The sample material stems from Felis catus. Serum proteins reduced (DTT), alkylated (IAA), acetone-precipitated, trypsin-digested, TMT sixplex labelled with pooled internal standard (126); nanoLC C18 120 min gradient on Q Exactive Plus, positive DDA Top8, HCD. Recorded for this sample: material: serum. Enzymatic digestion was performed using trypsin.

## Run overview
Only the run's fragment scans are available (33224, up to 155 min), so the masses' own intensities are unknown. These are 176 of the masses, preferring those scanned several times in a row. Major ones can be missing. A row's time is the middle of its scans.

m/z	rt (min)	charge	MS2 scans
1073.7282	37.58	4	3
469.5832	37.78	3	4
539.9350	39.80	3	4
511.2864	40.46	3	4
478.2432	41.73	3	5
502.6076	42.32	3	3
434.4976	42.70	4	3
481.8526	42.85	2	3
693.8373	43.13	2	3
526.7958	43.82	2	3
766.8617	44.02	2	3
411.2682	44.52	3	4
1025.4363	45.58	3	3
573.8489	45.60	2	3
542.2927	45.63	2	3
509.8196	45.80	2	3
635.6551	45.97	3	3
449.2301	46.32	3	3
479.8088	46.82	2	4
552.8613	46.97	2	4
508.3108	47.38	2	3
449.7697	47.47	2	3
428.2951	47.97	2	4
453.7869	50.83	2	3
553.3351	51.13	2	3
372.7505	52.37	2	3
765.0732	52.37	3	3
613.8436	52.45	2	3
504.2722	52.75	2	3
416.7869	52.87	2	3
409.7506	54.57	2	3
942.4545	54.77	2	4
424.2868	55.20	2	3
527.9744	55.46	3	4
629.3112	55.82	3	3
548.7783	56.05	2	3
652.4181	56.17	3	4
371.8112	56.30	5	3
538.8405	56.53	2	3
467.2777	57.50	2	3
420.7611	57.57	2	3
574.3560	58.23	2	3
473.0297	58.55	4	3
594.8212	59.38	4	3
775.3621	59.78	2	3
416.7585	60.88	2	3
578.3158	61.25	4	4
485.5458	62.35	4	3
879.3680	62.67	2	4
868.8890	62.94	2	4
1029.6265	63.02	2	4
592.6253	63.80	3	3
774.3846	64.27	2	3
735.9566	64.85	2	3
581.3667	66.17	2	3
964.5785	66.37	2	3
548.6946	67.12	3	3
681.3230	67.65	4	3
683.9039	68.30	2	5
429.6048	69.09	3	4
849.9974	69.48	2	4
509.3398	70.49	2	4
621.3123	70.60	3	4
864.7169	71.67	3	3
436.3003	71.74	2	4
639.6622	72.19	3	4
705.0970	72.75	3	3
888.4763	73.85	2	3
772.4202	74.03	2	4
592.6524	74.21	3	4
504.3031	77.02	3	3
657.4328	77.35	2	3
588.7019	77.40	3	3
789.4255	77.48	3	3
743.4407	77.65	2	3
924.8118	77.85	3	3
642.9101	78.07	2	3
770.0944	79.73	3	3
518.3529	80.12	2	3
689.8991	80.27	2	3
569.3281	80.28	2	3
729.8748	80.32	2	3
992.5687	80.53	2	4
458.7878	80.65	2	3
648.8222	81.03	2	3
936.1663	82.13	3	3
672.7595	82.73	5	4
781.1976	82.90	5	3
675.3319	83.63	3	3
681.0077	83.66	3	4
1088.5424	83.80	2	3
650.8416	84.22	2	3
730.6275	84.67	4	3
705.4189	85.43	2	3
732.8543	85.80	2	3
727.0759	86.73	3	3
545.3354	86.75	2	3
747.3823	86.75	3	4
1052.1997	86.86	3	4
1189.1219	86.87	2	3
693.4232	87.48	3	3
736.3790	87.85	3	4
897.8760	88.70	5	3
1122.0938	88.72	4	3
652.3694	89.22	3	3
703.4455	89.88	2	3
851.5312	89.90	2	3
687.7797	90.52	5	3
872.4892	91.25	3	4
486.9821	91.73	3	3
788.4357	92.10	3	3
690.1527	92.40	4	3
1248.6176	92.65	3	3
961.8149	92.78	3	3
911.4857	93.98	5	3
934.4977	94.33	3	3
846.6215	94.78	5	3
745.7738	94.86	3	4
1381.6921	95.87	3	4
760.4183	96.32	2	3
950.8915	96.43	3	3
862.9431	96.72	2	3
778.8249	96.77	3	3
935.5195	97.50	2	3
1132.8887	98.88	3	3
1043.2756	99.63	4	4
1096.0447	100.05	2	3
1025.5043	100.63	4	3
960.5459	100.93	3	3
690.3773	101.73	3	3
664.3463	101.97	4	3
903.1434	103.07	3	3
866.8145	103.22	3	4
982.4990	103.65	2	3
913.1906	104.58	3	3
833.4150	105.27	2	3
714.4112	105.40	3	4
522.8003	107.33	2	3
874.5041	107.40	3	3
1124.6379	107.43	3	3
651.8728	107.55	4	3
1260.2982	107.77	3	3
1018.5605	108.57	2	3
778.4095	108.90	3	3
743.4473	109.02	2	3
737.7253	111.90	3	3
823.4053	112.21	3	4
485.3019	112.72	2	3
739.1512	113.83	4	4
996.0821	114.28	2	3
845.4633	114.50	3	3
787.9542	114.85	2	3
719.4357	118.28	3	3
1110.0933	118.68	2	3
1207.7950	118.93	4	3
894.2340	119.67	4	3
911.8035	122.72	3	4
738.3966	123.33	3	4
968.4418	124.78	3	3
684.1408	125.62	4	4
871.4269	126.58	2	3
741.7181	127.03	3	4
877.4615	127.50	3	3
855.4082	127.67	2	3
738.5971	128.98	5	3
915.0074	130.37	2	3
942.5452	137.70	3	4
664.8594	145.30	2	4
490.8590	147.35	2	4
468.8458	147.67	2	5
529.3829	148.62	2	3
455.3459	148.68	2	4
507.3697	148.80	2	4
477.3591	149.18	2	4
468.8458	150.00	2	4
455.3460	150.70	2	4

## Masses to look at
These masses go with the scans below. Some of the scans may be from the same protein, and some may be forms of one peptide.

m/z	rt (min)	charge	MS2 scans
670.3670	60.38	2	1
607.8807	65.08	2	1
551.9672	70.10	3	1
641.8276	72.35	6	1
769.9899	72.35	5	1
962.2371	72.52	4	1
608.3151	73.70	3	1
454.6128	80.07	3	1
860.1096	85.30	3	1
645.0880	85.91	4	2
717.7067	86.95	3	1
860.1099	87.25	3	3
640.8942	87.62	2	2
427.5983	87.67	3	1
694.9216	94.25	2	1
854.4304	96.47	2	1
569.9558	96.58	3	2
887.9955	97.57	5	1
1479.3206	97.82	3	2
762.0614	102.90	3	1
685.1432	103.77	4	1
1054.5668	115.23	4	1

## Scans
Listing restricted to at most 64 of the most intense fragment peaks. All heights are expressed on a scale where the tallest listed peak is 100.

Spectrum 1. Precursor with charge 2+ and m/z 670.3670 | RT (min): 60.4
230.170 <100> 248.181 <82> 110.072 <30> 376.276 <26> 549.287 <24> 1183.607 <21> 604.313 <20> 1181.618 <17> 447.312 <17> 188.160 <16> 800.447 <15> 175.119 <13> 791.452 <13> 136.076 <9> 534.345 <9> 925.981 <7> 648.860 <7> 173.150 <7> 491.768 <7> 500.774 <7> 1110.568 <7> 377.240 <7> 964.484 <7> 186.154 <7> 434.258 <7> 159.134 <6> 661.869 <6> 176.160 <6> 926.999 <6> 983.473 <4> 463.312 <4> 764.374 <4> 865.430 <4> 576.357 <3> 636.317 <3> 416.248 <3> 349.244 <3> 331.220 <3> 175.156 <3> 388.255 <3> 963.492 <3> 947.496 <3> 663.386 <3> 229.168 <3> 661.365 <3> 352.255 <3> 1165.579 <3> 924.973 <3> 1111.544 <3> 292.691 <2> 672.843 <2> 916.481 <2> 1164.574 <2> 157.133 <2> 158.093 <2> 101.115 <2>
Fragment assignments:
  230.170 whole tag
  349.244 a1
  376.276 y1
  377.240 b1
  416.248 b2-H2O
  434.258 b2
  447.312 y2
  549.287 b3
  576.357 y3
  636.317 b4
  661.365 prec-H2O²⁺
  764.374 b5
  791.452 y5
  963.492 y7
Ranked matches:
1. (+229.16)-FGDSQEAK(+229.16) - 99%
From: Serpin domain-containing protein (SERPINA4, A0ABI7Y024)

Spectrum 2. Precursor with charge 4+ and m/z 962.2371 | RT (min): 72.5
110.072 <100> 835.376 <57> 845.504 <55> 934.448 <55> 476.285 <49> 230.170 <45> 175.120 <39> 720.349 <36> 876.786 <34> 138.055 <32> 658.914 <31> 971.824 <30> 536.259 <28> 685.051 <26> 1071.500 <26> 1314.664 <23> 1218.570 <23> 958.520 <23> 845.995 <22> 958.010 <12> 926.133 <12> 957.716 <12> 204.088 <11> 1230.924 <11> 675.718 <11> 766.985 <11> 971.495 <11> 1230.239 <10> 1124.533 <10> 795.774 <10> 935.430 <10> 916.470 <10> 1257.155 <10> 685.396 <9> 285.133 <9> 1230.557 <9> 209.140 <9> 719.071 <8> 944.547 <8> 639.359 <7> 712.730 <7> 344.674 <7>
Fragment assignments:
  110.072 H immonium
  175.120 y1
  230.170 whole tag
  285.133 internal FH
  476.285 y4
  536.259 y9²⁺
  639.359 b10³⁺
  658.914 b5²⁺
  685.051 b11³⁺
  720.349 y6
  835.376 y7
  845.504 b8²⁺
  876.786 b16³⁺
  934.448 y8
  957.716 prec-H2O⁴⁺
  971.495 b18³⁺
  971.824 b18³⁺ iso1
  1071.500 y9
  1218.570 y10
  1257.155 b15²⁺
  1314.664 b16²⁺
Ranked matches:
1. (+229.16)-GK(+229.16)WEK(+229.16)PFEPEHTTEEDFHVDEDTTVR - 90%
From: Serpin domain-containing protein (SERPINA4, A0ABI7Y024)

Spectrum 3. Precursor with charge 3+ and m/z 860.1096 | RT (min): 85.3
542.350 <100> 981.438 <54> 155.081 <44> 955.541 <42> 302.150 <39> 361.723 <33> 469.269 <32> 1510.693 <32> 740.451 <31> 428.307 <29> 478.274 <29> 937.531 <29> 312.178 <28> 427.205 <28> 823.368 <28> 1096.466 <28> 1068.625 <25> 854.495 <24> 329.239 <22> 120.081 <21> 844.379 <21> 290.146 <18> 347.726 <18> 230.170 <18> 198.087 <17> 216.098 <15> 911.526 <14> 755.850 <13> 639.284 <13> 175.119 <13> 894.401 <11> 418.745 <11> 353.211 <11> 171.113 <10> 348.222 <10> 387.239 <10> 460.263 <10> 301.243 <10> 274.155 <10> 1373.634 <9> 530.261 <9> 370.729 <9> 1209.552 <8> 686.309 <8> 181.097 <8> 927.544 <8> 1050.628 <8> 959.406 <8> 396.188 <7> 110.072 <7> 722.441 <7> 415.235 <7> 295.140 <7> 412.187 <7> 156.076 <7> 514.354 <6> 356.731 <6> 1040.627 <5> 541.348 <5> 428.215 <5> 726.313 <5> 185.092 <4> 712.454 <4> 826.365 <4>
Fragment assignments:
  110.072 H immonium
  120.081 F immonium
  155.081 internal PG
  156.076 y1
  185.092 internal PS
  198.087 internal TN-H2O
  216.098 internal TN
  230.170 whole tag
  301.243 a1
  302.150 internal PGF
  312.178 y2
  329.239 b1
  412.187 y7²⁺
  415.235 internal IPGF
  427.205 y3
  428.307 b2
  514.354 a3
  530.261 internal PGFLN(+0.98)
  542.350 b3
  639.284 y5
  712.454 a5
  722.441 b5-H2O
  726.313 y6
  740.451 b5
  755.850 y14²⁺
  823.368 y7
  854.495 b6
  894.401 y8
  927.544 a7
  937.531 b7-H2O
  955.541 b7
  981.438 y9
  1040.627 a8
  1068.625 b8
  1096.466 y10
  1209.552 y11
  1510.693 y14
Ranked matches:
1. (+229.16)-VVNPTNTIPGFLN(+0.98)SAPSPDDRH - 99%
From: Serpin domain-containing protein (SERPINA4, A0ABI7Y024)

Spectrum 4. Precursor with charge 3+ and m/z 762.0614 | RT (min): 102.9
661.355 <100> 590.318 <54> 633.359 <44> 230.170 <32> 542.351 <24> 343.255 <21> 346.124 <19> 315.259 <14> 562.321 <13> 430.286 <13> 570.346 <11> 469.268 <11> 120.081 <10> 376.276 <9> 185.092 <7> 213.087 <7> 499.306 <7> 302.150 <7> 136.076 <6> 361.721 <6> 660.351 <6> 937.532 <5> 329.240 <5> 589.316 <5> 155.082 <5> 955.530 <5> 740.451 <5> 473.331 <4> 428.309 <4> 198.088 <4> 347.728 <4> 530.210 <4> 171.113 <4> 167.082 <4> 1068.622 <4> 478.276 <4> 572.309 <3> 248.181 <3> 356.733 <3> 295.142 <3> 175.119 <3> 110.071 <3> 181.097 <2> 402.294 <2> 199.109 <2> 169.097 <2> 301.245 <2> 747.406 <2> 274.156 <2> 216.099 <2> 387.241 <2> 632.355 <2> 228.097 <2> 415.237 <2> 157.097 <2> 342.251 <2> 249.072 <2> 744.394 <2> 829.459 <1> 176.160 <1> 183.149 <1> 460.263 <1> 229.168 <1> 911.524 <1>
Compared with scan 3, the neutral mass is about 294.14 Da lighter. The peaks in common include that scan's b1, b2, b3, b5 and b8.
Fragment assignments:
  120.081 F immonium
  230.170 whole tag
  249.072 y2
  301.245 a1
  329.240 b1
  346.124 y3
  428.309 b2
  530.210 y5
  542.351 b3
  740.451 b5
  937.532 b7-H2O
  1068.622 b8
Ranked matches:
1. (+229.16)-VVNPTNTIPGFLNSAPSPDD - 90%
From: Serpin domain-containing protein (SERPINA4, A0ABI7Y024)

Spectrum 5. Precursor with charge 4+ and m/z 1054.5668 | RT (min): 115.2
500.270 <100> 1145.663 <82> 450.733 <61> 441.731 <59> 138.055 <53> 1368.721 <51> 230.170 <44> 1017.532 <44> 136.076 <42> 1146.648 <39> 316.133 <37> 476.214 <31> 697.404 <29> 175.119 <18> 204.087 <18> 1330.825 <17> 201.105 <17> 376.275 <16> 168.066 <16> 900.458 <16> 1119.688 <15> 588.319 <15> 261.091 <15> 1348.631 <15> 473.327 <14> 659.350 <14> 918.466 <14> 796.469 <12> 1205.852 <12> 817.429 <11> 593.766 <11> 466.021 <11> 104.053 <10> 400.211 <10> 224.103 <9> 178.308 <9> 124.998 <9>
Fragment assignments:
  104.053 M immonium
  136.076 Y immonium
  175.119 y1
  230.170 whole tag
  316.133 internal PMS
  588.319 b4
  659.350 b5
  817.429 b7
  900.458 b8-H2O
  918.466 b8
  1017.532 b9
  1145.663 y17²⁺
  1368.721 y21²⁺
Ranked matches:
1. (+229.16)-GTEAAGTTVM(+15.99)EAIPMSMPPTIQFNK(+229.16)PFVIILYDR as its M+2 isotope - 35%
2. (+229.16)-GTEAAGTTVMEAIPMSM(+15.99)PPTIQFNK(+229.16)PFVIILYDR as its M+2 isotope - 10%
3. (+229.16)-GTEAAGTTVMEAIPM(+15.99)SMPPTIQFNK(+229.16)PFVIILYDR as its M+2 isotope - 10%
From: Serpin domain-containing protein (SERPINA4, A0ABI7Y024), if the peptide is right

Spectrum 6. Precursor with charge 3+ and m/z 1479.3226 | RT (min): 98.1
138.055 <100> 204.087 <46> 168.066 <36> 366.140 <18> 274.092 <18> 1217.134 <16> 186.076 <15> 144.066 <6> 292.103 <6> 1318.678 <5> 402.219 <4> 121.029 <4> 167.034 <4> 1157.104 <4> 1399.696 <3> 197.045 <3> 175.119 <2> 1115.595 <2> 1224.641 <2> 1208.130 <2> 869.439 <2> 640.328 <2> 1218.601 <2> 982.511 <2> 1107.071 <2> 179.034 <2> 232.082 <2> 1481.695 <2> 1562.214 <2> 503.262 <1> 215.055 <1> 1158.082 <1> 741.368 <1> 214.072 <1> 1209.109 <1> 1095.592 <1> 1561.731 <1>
Fragment assignments:
  138.055 ox HexNAc fragment
  144.066 ox HexNAc fragment
  168.066 ox HexNAc-2H2O
  175.119 y1
  186.076 ox HexNAc-H2O
  204.087 ox HexNAc
  274.092 ox NeuAc-H2O
  292.103 ox NeuAc
  366.140 ox HexHexNAc
  402.219 b2
  503.262 b3
  640.328 b4
  741.368 b5
  869.439 b6
  982.511 b7
  1095.592 b8
  1115.595 Y0²⁺
  1217.134 Y1²⁺
  1224.641 b9
  1318.678 Y2²⁺
  1399.696 Y3²⁺
  1561.731 Y5²⁺
Ranked matches:
1. (+229.16)-GDTHTQILEGLGFN(+2204.77)LTER as its M+1 isotope - 90%
From: Serpin domain-containing protein (SERPINA4, A0ABI7Y024)

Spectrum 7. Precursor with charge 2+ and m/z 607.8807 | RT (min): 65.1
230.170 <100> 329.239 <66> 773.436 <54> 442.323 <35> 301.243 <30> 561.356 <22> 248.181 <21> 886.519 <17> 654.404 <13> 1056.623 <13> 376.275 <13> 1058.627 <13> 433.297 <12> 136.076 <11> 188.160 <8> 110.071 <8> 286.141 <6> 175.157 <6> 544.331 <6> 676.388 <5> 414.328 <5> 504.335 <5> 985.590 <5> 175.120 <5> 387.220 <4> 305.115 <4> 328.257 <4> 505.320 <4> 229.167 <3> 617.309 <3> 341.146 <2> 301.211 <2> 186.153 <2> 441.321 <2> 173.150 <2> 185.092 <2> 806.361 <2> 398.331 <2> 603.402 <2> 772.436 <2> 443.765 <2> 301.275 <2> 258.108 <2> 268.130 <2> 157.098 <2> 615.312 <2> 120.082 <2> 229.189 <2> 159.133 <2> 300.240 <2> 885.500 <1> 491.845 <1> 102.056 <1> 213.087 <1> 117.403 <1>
Fragment assignments:
  185.092 internal PD-CO
  213.087 internal PD
  230.170 whole tag
  301.243 a1
  329.239 b1
  341.146 internal PDQ
  376.275 y1
  387.220 y5²⁺
  414.328 a2
  433.297 y2
  442.323 b2
  443.765 y6²⁺
  544.331 y3-NH3
  561.356 y3
  654.404 b4
  676.388 y4
  773.436 y5
  886.519 y6
Ranked matches:
1. (+229.16)-VLPDQGK(+229.16) - 99%
From: Serpin domain-containing protein (SERPINA4, A0ABI7Y024)

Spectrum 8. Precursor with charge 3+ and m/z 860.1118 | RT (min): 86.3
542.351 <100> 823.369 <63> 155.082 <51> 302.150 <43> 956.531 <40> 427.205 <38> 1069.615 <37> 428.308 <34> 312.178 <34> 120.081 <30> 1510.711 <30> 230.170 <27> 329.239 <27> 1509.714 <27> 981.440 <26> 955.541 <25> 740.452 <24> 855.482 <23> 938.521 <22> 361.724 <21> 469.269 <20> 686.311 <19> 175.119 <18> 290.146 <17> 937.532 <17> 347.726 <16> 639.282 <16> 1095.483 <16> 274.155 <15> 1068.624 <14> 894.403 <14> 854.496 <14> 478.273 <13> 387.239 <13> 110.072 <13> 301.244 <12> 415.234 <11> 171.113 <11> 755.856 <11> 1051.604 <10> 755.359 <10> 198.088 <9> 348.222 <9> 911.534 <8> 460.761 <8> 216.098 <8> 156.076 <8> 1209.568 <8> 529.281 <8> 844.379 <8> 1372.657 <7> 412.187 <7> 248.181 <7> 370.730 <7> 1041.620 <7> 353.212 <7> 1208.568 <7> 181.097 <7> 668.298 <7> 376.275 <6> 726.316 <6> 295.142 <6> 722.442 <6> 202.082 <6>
Fragment assignments:
  110.072 H immonium
  120.081 F immonium
  155.082 internal PG
  156.076 y1
  198.088 internal TN-H2O
  202.082 internal NS
  216.098 internal TN
  230.170 whole tag
  301.244 a1
  302.150 internal PGF
  312.178 y2
  329.239 b1
  412.187 y7²⁺
  415.234 internal IPGF
  427.205 y3
  428.308 b2
  529.281 internal PGFLN
  542.351 b3
  639.282 y5
  668.298 internal PSPDDR
  722.442 b5-H2O
  726.316 y6
  740.452 b5
  755.359 y14²⁺
  755.856 y14²⁺ iso1
  823.369 y7
  854.496 b6
  894.403 y8
  937.532 b7-H2O
  938.521 b7-NH3
  955.541 b7
  981.440 y9
  1051.604 b8-NH3
  1068.624 b8
  1095.483 y10
  1208.568 y11
  1209.568 y11 iso1
  1509.714 y14
  1510.711 y14 iso1
Ranked matches:
1. (+229.16)-VVNPTNTIPGFLNSAPSPDDRH as its M+1 isotope - 85%
From: Serpin domain-containing protein (SERPINA4, A0ABI7Y024)

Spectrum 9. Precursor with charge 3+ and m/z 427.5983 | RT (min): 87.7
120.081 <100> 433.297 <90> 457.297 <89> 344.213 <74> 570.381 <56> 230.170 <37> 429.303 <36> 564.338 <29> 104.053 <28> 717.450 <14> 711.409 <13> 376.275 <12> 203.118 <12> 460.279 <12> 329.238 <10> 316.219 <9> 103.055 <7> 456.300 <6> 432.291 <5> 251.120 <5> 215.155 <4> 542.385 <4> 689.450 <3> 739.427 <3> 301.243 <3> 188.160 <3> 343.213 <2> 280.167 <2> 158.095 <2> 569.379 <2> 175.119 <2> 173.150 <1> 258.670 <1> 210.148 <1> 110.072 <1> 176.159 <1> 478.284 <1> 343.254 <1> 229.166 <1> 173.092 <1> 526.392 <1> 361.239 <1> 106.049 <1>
Fragment assignments:
  104.053 M immonium
  120.081 F immonium
  230.170 whole tag
  316.219 a1
  344.213 b1
  376.275 y1
  429.303 a2
  433.297 y2
  457.297 b2
  542.385 a3
  564.338 y3
  570.381 b3
  711.409 y4
  717.450 b4
Ranked matches:
1. (+229.16)-NILFMGK(+229.16) - 99%
From: Serpin domain-containing protein (SERPINA4, A0ABI7Y024)

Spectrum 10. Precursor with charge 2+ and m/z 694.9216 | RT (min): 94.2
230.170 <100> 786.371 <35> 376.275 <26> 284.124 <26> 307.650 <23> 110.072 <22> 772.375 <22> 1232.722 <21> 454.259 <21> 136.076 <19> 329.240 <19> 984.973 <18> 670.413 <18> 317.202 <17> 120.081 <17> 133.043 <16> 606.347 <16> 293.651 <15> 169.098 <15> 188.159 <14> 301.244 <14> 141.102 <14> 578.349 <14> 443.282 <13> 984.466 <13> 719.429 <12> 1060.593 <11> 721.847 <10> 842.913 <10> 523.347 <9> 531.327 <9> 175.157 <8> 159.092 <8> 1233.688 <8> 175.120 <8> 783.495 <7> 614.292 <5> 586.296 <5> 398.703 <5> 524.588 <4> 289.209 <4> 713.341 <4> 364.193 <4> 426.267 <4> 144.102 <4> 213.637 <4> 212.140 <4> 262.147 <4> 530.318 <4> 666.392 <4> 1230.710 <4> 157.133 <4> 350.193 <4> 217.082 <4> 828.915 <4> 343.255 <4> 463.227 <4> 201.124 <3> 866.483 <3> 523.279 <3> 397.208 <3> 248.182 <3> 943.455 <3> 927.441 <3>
Fragment assignments:
  120.081 F immonium
  136.076 Y immonium
  230.170 whole tag
  301.244 a1
  329.240 b1
  376.275 y1
  443.282 b2
  523.347 y2
  578.349 a3
  606.347 b3
  670.413 y3
  719.429 b4
  783.495 y4
  866.483 b5
  1060.593 y6
Ranked matches:
1. (+229.16)-VNYIFFK(+229.16) - 99%
From: Serpin domain-containing protein (SERPINA4, A0ABI7Y024)

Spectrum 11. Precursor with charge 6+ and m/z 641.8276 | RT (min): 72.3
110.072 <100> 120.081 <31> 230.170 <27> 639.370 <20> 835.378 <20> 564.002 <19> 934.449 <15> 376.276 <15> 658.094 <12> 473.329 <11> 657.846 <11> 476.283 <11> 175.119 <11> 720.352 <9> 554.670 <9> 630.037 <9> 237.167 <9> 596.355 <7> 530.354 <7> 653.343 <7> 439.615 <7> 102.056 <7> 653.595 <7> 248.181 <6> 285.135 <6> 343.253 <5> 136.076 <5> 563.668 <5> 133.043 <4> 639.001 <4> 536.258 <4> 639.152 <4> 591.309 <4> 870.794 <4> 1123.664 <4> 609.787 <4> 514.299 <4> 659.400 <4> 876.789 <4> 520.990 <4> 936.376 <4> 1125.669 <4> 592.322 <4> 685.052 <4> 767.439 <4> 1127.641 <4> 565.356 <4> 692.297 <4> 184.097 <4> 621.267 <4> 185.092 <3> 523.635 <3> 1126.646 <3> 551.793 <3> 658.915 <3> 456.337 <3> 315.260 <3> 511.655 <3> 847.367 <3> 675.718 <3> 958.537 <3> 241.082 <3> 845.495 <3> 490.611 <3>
Same neutral mass as scan 2, at another charge and at about the same time. Shared peaks include scan 2's b11³⁺, b16³⁺, y1, y4, y6, y7, y8 and y9²⁺.
Fragment assignments:
  102.056 E immonium
  110.072 H immonium
  120.081 F immonium
  175.119 y1
  230.170 whole tag
  285.135 internal FH
  439.615 b5³⁺
  476.283 y4
  520.990 b7³⁺
  536.258 y9²⁺
  564.002 b8³⁺
  591.309 y5
  596.355 b9³⁺
  609.787 y10²⁺
  639.370 b10³⁺
  658.915 b5²⁺
  685.052 b11³⁺
  720.352 y6
  835.378 y7
  845.495 b8²⁺
  876.789 b16³⁺
  934.449 y8
  958.537 b10²⁺
Ranked matches:
1. (+229.16)-GK(+229.16)WEK(+229.16)PFEPEHTTEEDFHVDEDTTVR - 99%
From: Serpin domain-containing protein (SERPINA4, A0ABI7Y024)

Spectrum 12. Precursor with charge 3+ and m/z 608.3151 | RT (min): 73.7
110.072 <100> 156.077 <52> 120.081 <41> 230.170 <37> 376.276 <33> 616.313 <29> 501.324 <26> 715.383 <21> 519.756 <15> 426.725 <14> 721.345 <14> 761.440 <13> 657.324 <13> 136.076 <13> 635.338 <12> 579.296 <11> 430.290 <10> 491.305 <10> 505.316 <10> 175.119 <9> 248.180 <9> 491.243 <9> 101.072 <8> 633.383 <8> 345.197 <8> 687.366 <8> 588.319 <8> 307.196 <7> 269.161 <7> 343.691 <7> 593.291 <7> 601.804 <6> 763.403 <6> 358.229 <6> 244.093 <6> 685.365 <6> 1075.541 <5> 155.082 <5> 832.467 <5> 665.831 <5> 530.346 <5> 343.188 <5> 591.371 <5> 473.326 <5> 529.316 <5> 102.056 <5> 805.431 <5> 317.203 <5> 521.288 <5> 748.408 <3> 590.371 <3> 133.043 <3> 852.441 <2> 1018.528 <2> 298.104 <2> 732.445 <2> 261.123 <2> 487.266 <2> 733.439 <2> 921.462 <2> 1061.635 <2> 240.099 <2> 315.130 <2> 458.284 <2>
Fragment assignments:
  101.072 Q immonium
  102.056 E immonium
  110.072 H immonium
  120.081 F immonium
  156.077 y1
  230.170 whole tag
  269.161 y2
  426.725 b6²⁺
  487.266 b3
  491.243 b7²⁺
  519.756 b8²⁺
  588.319 a4
  593.291 b9²⁺
  616.313 b4
  657.324 b10²⁺
  715.383 b5
  721.345 b11²⁺
  852.441 b6
Ranked matches:
1. (+229.16)-AEGEVHEGFQQLLH - 99%
From: Serpin domain-containing protein (SERPINA4, A0ABI7Y024)

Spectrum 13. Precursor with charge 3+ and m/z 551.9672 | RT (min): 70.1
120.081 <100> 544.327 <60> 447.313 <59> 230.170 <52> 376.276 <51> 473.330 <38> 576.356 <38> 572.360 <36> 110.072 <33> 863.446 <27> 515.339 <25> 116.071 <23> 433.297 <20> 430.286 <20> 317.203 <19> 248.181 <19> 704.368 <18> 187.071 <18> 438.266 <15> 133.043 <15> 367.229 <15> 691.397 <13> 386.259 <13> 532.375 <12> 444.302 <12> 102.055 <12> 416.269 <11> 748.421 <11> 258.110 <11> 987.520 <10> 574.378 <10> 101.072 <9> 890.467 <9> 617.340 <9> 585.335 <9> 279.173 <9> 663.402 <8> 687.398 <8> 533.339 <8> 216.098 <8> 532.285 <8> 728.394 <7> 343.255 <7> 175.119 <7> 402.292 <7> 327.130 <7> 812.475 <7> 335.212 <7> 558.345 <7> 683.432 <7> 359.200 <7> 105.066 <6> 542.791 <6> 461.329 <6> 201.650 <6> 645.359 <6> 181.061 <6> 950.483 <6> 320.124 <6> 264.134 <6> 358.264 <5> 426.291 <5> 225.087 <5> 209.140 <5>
Relative to scan 1, this peptide measures about 314.16 Da heavier. Recurring here: that scan's y1, y2 and y3. Moved by the same mass: scan 1's b1 to 691.397 (b4 here), b2 to 748.421 (b5 here), b3 to 863.446 (b6 here), b4 to 950.483 (b7 here).
Fragment assignments:
  101.072 Q immonium
  102.055 E immonium
  120.081 F immonium
  216.098 internal SQ
  230.170 whole tag
  258.110 internal QE
  317.203 b1
  320.124 internal FGD
  358.264 y1-H2O
  376.276 y1
  402.292 a2
  430.286 b2
  447.313 y2
  544.327 b3
  558.345 y3-H2O
  576.356 y3
  663.402 a4
  691.397 b4
  748.421 b5
  863.446 b6
  950.483 b7
Ranked matches:
1. (+229.16)-SINFGDSQEAK(+229.16) - 99%
From: Serpin domain-containing protein (SERPINA4, A0ABI7Y024)

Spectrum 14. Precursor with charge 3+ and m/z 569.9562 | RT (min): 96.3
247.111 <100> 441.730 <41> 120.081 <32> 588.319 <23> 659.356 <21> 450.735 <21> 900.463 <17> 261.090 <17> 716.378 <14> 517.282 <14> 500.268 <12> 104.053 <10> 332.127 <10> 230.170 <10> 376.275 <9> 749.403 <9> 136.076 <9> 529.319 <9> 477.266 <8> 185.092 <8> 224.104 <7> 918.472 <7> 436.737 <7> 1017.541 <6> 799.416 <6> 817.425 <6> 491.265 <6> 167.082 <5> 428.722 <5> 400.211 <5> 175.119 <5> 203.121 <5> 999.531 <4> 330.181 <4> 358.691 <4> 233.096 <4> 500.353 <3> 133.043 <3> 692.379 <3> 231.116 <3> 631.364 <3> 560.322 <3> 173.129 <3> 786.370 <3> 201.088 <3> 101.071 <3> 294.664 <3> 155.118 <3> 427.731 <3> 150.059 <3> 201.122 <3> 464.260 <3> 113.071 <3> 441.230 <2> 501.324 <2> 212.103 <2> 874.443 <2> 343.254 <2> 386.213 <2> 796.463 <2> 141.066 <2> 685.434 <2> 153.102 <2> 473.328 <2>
Fragment assignments:
  104.053 M immonium
  150.059 y1
  173.129 internal TV-CO
  201.088 internal EA
  201.122 internal TV
  203.121 internal VM-CO
  230.170 whole tag
  231.116 internal VM
  233.096 internal ME-CO
  247.111 y2
  261.090 internal ME
  332.127 internal MEA
  517.282 b3
  560.322 a4
  588.319 b4
  631.364 a5
  659.356 b5
  716.378 b6
  799.416 b7-H2O
  817.425 b7
  900.463 b8-H2O
  918.472 b8
  999.531 b9-H2O
  1017.541 b9
Ranked matches:
1. (+229.16)-GTEAAGTTVMEAIPM - 99%
From: Serpin domain-containing protein (SERPINA4, A0ABI7Y024)

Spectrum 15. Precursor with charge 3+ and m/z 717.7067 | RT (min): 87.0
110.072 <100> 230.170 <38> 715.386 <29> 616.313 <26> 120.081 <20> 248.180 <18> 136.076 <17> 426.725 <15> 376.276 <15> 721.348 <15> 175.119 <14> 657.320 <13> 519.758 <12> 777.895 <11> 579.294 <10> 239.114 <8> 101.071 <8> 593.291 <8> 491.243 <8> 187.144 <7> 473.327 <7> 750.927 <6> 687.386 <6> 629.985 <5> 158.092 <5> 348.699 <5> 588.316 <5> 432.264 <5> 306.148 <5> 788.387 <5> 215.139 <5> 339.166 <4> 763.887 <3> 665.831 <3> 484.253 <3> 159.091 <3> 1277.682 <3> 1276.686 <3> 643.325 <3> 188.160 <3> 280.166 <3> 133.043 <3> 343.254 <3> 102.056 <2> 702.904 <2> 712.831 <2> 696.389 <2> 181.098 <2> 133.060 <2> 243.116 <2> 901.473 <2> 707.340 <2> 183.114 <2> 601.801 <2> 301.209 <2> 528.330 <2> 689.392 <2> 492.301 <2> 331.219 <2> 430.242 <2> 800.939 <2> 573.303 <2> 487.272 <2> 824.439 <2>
Against scan 12, this peptide measures about 328.17 Da heavier. Recurring here: that scan's b4, b5, b6²⁺, b7²⁺, b8²⁺, b9²⁺, b10²⁺ and b11²⁺. Moved by the same mass: that scan's y1 to 484.253 (y4 here).
Fragment assignments:
  101.071 Q immonium
  102.056 E immonium
  110.072 H immonium
  120.081 F immonium
  133.060 y1
  187.144 internal TL-CO
  215.139 internal TL
  230.170 whole tag
  239.114 internal HT
  301.209 b1
  426.725 b6²⁺
  430.242 b2
  484.253 y4
  487.272 b3
  491.243 b7²⁺
  519.758 b8²⁺
  588.316 a4
  593.291 b9²⁺
  616.313 b4
  657.320 b10²⁺
  687.386 a5
  712.831 b11-NH3²⁺
  715.386 b5
  721.348 b11²⁺
  777.895 b12²⁺
Ranked matches:
1. (+229.16)-AEGEVHEGFQQLLHTLN - 99%
From: Serpin domain-containing protein (SERPINA4, A0ABI7Y024)

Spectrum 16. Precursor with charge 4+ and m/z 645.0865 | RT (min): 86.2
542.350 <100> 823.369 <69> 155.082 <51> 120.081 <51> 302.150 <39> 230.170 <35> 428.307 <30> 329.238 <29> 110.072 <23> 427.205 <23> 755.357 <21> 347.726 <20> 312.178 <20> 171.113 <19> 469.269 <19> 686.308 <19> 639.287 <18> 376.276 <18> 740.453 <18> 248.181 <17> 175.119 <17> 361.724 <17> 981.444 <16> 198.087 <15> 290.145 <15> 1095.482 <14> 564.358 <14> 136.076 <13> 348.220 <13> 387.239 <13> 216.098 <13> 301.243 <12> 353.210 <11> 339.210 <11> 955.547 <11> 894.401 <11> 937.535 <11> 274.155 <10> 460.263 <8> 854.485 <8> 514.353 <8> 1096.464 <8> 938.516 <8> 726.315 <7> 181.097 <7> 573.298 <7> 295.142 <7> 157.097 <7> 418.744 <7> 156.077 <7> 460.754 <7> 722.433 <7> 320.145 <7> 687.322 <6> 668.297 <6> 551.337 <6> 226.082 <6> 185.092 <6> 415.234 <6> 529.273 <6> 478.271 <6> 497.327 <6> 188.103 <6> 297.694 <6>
Compared with scan 3, this peptide measures about 0.99 Da lighter. Recurring here: that scan's y1, y2, y3, y5, y6, y7, y8 and y9. Shifted by that mass, divided by the ion's charge: scan 3's y10 to 1095.482, y14²⁺ to 755.357.
Fragment assignments:
  110.072 H immonium
  120.081 F immonium
  155.082 internal PG
  156.077 y1
  157.097 internal PS-CO
  185.092 internal PS
  188.103 internal TN-CO
  198.087 internal TN-H2O
  216.098 internal TN
  230.170 whole tag
  301.243 a1
  302.150 internal PGF
  312.178 y2
  320.145 y5²⁺
  329.238 b1
  415.234 internal IPGF
  427.205 y3
  428.307 b2
  514.353 a3
  529.273 internal PGFLN
  542.350 b3
  639.287 y5
  668.297 internal PSPDDR
  722.433 b5-H2O
  726.315 y6
  740.453 b5
  755.357 y14²⁺
  823.369 y7
  854.485 b6
  894.401 y8
  937.535 b7-H2O
  938.516 b7-NH3
  955.547 b7
  981.444 y9
  1095.482 y10
Ranked matches:
1. (+229.16)-VVNPTNTIPGFLNSAPSPDDRH - 99%
From: Serpin domain-containing protein (SERPINA4, A0ABI7Y024)

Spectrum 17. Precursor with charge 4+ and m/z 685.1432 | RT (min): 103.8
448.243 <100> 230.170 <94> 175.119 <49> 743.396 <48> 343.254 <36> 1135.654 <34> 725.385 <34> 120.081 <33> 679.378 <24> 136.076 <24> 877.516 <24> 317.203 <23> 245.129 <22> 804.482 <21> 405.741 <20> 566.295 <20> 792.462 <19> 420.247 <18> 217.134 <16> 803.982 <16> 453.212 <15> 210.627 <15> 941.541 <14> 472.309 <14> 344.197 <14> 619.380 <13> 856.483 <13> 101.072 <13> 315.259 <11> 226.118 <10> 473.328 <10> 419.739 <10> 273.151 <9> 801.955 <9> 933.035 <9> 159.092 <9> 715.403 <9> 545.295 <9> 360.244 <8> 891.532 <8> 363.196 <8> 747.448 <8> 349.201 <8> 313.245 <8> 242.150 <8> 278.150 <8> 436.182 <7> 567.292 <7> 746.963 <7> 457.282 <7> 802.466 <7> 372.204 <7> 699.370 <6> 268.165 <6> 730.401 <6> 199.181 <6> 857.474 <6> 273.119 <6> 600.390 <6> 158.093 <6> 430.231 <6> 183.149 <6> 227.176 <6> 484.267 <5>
Fragment assignments:
  101.072 Q immonium
  120.081 F immonium
  136.076 Y immonium
  158.093 y1-NH3
  175.119 y1
  199.181 internal II-CO
  217.134 internal PF-CO
  227.176 internal II
  230.170 whole tag
  242.150 internal IQ
  245.129 internal PF
  273.119 y2-NH3
  317.203 b1
  344.197 internal PFV
  420.247 a2
  430.231 b2-H2O
  436.182 y3-NH3
  448.243 b2
  453.212 y3
  457.282 internal PFVI
  472.309 internal NK(+229.16)
  545.295 b3
  566.295 y4
  619.380 internal FNK(+229.16)
  679.378 y5
  715.403 a5
  725.385 b5-H2O
  743.396 b5
  746.963 y10²⁺
  792.462 y6
  801.955 b10²⁺
  803.982 y11²⁺
  804.482 y11²⁺ iso1
  856.483 b6
  877.516 y12²⁺
  891.532 y7
  933.035 y13-NH3²⁺
  941.541 y13²⁺
  1135.654 y9
Ranked matches:
1. (+229.16)-SMPPTIQFNK(+229.16)PFVIILYDR - 99%
From: Serpin domain-containing protein (SERPINA4, A0ABI7Y024)

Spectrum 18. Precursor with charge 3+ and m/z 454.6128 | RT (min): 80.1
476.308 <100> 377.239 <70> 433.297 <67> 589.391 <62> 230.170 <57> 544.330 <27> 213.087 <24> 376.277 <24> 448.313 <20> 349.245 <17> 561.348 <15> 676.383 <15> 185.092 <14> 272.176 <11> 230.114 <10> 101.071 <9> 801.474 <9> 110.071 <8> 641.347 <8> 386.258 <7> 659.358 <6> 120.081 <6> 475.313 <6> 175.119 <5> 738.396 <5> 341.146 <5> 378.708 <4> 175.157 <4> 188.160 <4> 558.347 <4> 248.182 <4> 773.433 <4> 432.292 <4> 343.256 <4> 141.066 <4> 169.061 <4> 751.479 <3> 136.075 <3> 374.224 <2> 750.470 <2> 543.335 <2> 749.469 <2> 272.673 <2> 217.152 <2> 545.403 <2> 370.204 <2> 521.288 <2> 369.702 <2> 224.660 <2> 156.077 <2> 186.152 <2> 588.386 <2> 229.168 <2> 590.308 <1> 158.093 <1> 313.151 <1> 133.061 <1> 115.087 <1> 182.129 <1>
Against scan 7, this peptide measures about 147.07 Da heavier. Recurring here: scan 7's y1, y2, y4 and y5. Shifted by that mass: that scan's b1 to 476.308 (b2 here), b2 to 589.391 (b3 here), b4 to 801.474 (b5 here).
Fragment assignments:
  101.071 Q immonium
  120.081 F immonium
  185.092 internal PD-CO
  213.087 internal PD
  217.152 y2²⁺
  230.170 whole tag
  341.146 internal PDQ
  349.245 a1
  376.277 y1
  377.239 b1
  378.708 y5-NH3²⁺
  433.297 y2
  448.313 a2
  476.308 b2
  544.330 y3-NH3
  589.391 b3
  659.358 y4-NH3
  676.383 y4
  773.433 y5
  801.474 b5
Ranked matches:
1. (+229.16)-FVLPDQGK(+229.16) - 99%
From: Serpin domain-containing protein (SERPINA4, A0ABI7Y024)

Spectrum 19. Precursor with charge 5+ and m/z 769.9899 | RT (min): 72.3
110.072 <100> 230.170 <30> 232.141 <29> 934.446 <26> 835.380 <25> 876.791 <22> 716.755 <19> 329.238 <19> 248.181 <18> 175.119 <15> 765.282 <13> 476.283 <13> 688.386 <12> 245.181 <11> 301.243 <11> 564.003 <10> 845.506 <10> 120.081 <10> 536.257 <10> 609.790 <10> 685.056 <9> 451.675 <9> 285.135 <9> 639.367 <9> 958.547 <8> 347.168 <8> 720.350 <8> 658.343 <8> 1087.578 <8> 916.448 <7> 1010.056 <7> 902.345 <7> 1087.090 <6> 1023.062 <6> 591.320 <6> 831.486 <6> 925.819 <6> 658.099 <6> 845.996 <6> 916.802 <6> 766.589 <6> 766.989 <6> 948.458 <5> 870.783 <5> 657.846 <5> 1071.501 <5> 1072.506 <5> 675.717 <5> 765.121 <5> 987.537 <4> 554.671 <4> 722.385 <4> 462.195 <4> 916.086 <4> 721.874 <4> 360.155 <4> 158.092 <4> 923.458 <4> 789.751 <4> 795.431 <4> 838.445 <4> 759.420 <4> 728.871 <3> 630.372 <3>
Same neutral mass as scan 2, in a different charge state and at about the same time. The peaks in common include that scan's b16³⁺, y1, y4, y6, y7, y8, y9 and y9²⁺.
Fragment assignments:
  110.072 H immonium
  120.081 F immonium
  158.092 y1-NH3
  175.119 y1
  230.170 whole tag
  285.135 internal FH
  476.283 y4
  536.257 y9²⁺
  564.003 b8³⁺
  609.790 y10²⁺
  639.367 b10³⁺
  685.056 b11³⁺
  720.350 y6
  766.589 prec-NH3⁵⁺
  795.431 b14³⁺
  835.380 y7
  838.445 b15³⁺
  845.506 b8²⁺
  876.791 b16³⁺
  925.819 b17³⁺
  934.446 y8
  958.547 b10²⁺
  1071.501 y9
  1072.506 y9 iso1
Ranked matches:
1. (+229.16)-GK(+229.16)WEK(+229.16)PFEPEHTTEEDFHVDEDTTVR - 99%
From: Serpin domain-containing protein (SERPINA4, A0ABI7Y024)

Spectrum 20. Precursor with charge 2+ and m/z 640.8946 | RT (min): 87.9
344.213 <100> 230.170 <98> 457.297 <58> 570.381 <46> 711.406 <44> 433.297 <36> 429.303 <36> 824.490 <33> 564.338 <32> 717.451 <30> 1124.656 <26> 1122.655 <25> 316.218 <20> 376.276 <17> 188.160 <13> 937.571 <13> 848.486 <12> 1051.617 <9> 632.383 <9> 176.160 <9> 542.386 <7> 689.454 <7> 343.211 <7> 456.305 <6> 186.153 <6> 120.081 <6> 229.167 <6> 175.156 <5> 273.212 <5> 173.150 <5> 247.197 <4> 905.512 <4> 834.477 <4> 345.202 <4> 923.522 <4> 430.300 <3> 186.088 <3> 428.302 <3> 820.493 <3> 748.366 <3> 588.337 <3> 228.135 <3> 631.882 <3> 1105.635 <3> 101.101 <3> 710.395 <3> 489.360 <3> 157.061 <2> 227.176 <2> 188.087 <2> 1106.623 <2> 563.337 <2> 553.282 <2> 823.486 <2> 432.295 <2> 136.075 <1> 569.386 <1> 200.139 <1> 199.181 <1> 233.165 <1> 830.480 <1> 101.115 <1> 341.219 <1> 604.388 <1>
Same neutral mass as scan 9, at another charge and at about the same time. Recurring here: scan 9's b1, b2, b3, b4, y1, y2, y3 and y4.
Fragment assignments:
  120.081 F immonium
  199.181 internal IL-CO
  227.176 internal IL
  230.170 whole tag
  316.218 a1
  344.213 b1
  376.276 y1
  429.303 a2
  433.297 y2
  457.297 b2
  542.386 a3
  564.338 y3
  570.381 b3
  631.882 prec-H2O²⁺
  632.383 prec-NH3²⁺
  689.454 a4
  711.406 y4
  717.451 b4
  820.493 a5
  824.490 y5
  830.480 b5-H2O
  848.486 b5
  905.512 b6
  937.571 y6
Ranked matches:
1. (+229.16)-NILFMGK(+229.16) - 99%
From: Serpin domain-containing protein (SERPINA4, A0ABI7Y024)

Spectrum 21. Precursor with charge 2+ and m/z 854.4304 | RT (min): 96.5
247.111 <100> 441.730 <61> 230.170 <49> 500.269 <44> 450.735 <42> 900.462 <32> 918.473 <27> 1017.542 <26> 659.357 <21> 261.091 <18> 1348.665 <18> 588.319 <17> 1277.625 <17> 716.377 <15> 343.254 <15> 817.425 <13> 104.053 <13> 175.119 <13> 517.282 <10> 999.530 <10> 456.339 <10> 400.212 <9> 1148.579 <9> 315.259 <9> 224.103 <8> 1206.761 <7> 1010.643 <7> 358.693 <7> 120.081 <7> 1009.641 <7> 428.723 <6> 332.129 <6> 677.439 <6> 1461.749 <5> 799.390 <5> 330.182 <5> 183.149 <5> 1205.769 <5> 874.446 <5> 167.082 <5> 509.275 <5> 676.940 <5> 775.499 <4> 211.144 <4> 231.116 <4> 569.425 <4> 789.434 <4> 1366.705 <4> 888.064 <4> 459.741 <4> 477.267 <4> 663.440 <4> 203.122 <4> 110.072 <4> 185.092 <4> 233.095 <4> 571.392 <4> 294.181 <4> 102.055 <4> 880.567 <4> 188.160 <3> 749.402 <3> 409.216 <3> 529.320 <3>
Same neutral mass as scan 14, at another charge and at about the same time. Recurring here: that scan's b3, b4, b5, b6, b7, b8, b9 and y2.
Fragment assignments:
  102.055 E immonium
  104.053 M immonium
  183.149 internal IP-CO
  203.122 internal VM-CO
  211.144 internal IP
  230.170 whole tag
  231.116 internal VM
  233.095 internal ME-CO
  247.111 y2
  261.091 internal ME
  332.129 internal MEA
  517.282 b3
  588.319 b4
  659.357 b5
  716.377 b6
  789.434 a7
  817.425 b7
  900.462 b8-H2O
  918.473 b8
  999.530 b9-H2O
  1017.542 b9
  1148.579 b10
  1277.625 b11
  1348.665 b12
  1461.749 b13
Ranked matches:
1. (+229.16)-GTEAAGTTVMEAIPM - 99%
From: Serpin domain-containing protein (SERPINA4, A0ABI7Y024)

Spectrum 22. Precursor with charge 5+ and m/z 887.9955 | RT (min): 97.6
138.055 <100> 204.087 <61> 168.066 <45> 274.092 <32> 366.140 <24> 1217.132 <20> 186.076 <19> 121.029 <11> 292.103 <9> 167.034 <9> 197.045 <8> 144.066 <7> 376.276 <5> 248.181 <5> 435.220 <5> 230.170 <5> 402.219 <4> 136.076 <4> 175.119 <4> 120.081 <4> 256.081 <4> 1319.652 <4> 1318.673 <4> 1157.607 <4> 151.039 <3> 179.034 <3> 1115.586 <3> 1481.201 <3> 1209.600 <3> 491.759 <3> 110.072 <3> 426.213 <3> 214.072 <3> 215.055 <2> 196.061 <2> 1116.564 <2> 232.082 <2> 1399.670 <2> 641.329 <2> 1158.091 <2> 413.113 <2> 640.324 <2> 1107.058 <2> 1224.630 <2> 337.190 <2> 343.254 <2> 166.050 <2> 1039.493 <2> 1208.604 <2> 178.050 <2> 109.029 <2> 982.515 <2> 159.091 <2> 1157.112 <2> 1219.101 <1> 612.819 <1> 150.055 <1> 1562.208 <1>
Fragment assignments:
  110.072 H immonium
  120.081 F immonium
  138.055 ox HexNAc fragment
  144.066 ox HexNAc fragment
  168.066 ox HexNAc-2H2O
  175.119 y1
  186.076 ox HexNAc-H2O
  204.087 ox HexNAc
  230.170 whole tag
  274.092 ox NeuAc-H2O
  292.103 ox NeuAc
  366.140 ox HexHexNAc
  402.219 b2
  426.213 b6-H2O²⁺
  435.220 b6²⁺
  491.759 b7²⁺
  612.819 b9²⁺
  640.324 b4
  641.329 b10²⁺
  982.515 b7
  1115.586 Y0²⁺
  1217.132 Y1²⁺
  1224.630 b9
  1318.673 Y2²⁺
  1399.670 Y3²⁺
Ranked matches:
1. (+229.16)-GDTHTQILEGLGFN(+2204.77)LTER as its M+1 isotope - 90%
From: Serpin domain-containing protein (SERPINA4, A0ABI7Y024)

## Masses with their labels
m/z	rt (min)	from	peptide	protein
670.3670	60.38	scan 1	(+229.16)-FGDSQEAK(+229.16)	SERPINA4
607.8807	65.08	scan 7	(+229.16)-VLPDQGK(+229.16)	SERPINA4
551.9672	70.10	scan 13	(+229.16)-SINFGDSQEAK(+229.16)	SERPINA4
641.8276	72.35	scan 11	(+229.16)-GK(+229.16)WEK(+229.16)PFEPEHTTEEDFHVDEDTTVR	SERPINA4
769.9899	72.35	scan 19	(+229.16)-GK(+229.16)WEK(+229.16)PFEPEHTTEEDFHVDEDTTVR	SERPINA4
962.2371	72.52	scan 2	(+229.16)-GK(+229.16)WEK(+229.16)PFEPEHTTEEDFHVDEDTTVR	SERPINA4
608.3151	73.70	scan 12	(+229.16)-AEGEVHEGFQQLLH	SERPINA4
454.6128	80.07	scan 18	(+229.16)-FVLPDQGK(+229.16)	SERPINA4
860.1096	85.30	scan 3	(+229.16)-VVNPTNTIPGFLN(+0.98)SAPSPDDRH	SERPINA4
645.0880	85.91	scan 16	(+229.16)-VVNPTNTIPGFLNSAPSPDDRH	SERPINA4
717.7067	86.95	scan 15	(+229.16)-AEGEVHEGFQQLLHTLN	SERPINA4
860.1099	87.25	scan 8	(+229.16)-VVNPTNTIPGFLNSAPSPDDRH as its M+1 isotope	SERPINA4
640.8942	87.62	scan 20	(+229.16)-NILFMGK(+229.16)	SERPINA4
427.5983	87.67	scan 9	(+229.16)-NILFMGK(+229.16)	SERPINA4
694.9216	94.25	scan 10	(+229.16)-VNYIFFK(+229.16)	SERPINA4
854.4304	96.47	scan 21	(+229.16)-GTEAAGTTVMEAIPM	SERPINA4
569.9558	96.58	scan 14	(+229.16)-GTEAAGTTVMEAIPM	SERPINA4
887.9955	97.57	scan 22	(+229.16)-GDTHTQILEGLGFN(+2204.77)LTER as its M+1 isotope	SERPINA4
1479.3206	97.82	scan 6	(+229.16)-GDTHTQILEGLGFN(+2204.77)LTER as its M+1 isotope	SERPINA4
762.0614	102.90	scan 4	(+229.16)-VVNPTNTIPGFLNSAPSPDD	SERPINA4
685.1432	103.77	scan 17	(+229.16)-SMPPTIQFNK(+229.16)PFVIILYDR	SERPINA4
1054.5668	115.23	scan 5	(+229.16)-GTEAAGTTVM(+15.99)EAIPMSMPPTIQFNK(+229.16)PFVIILYDR as its M+2 isotope (only a guess)	SERPINA4, if the peptide is right

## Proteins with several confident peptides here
- Scans 1, 2, 3, 4, 6, 7, 8, 9, 10, 11, 12, 13, 14, 15, 16, 17, 18, 19, 20, 21 and 22: 14 peptides of Serpin domain-containing protein (SERPINA4, A0ABI7Y024). These scans cover residues 161-195, 235-245, 276-308, 343-350, 435-468 and 472-500 of its 500 residues. Scan 5 may belong here too.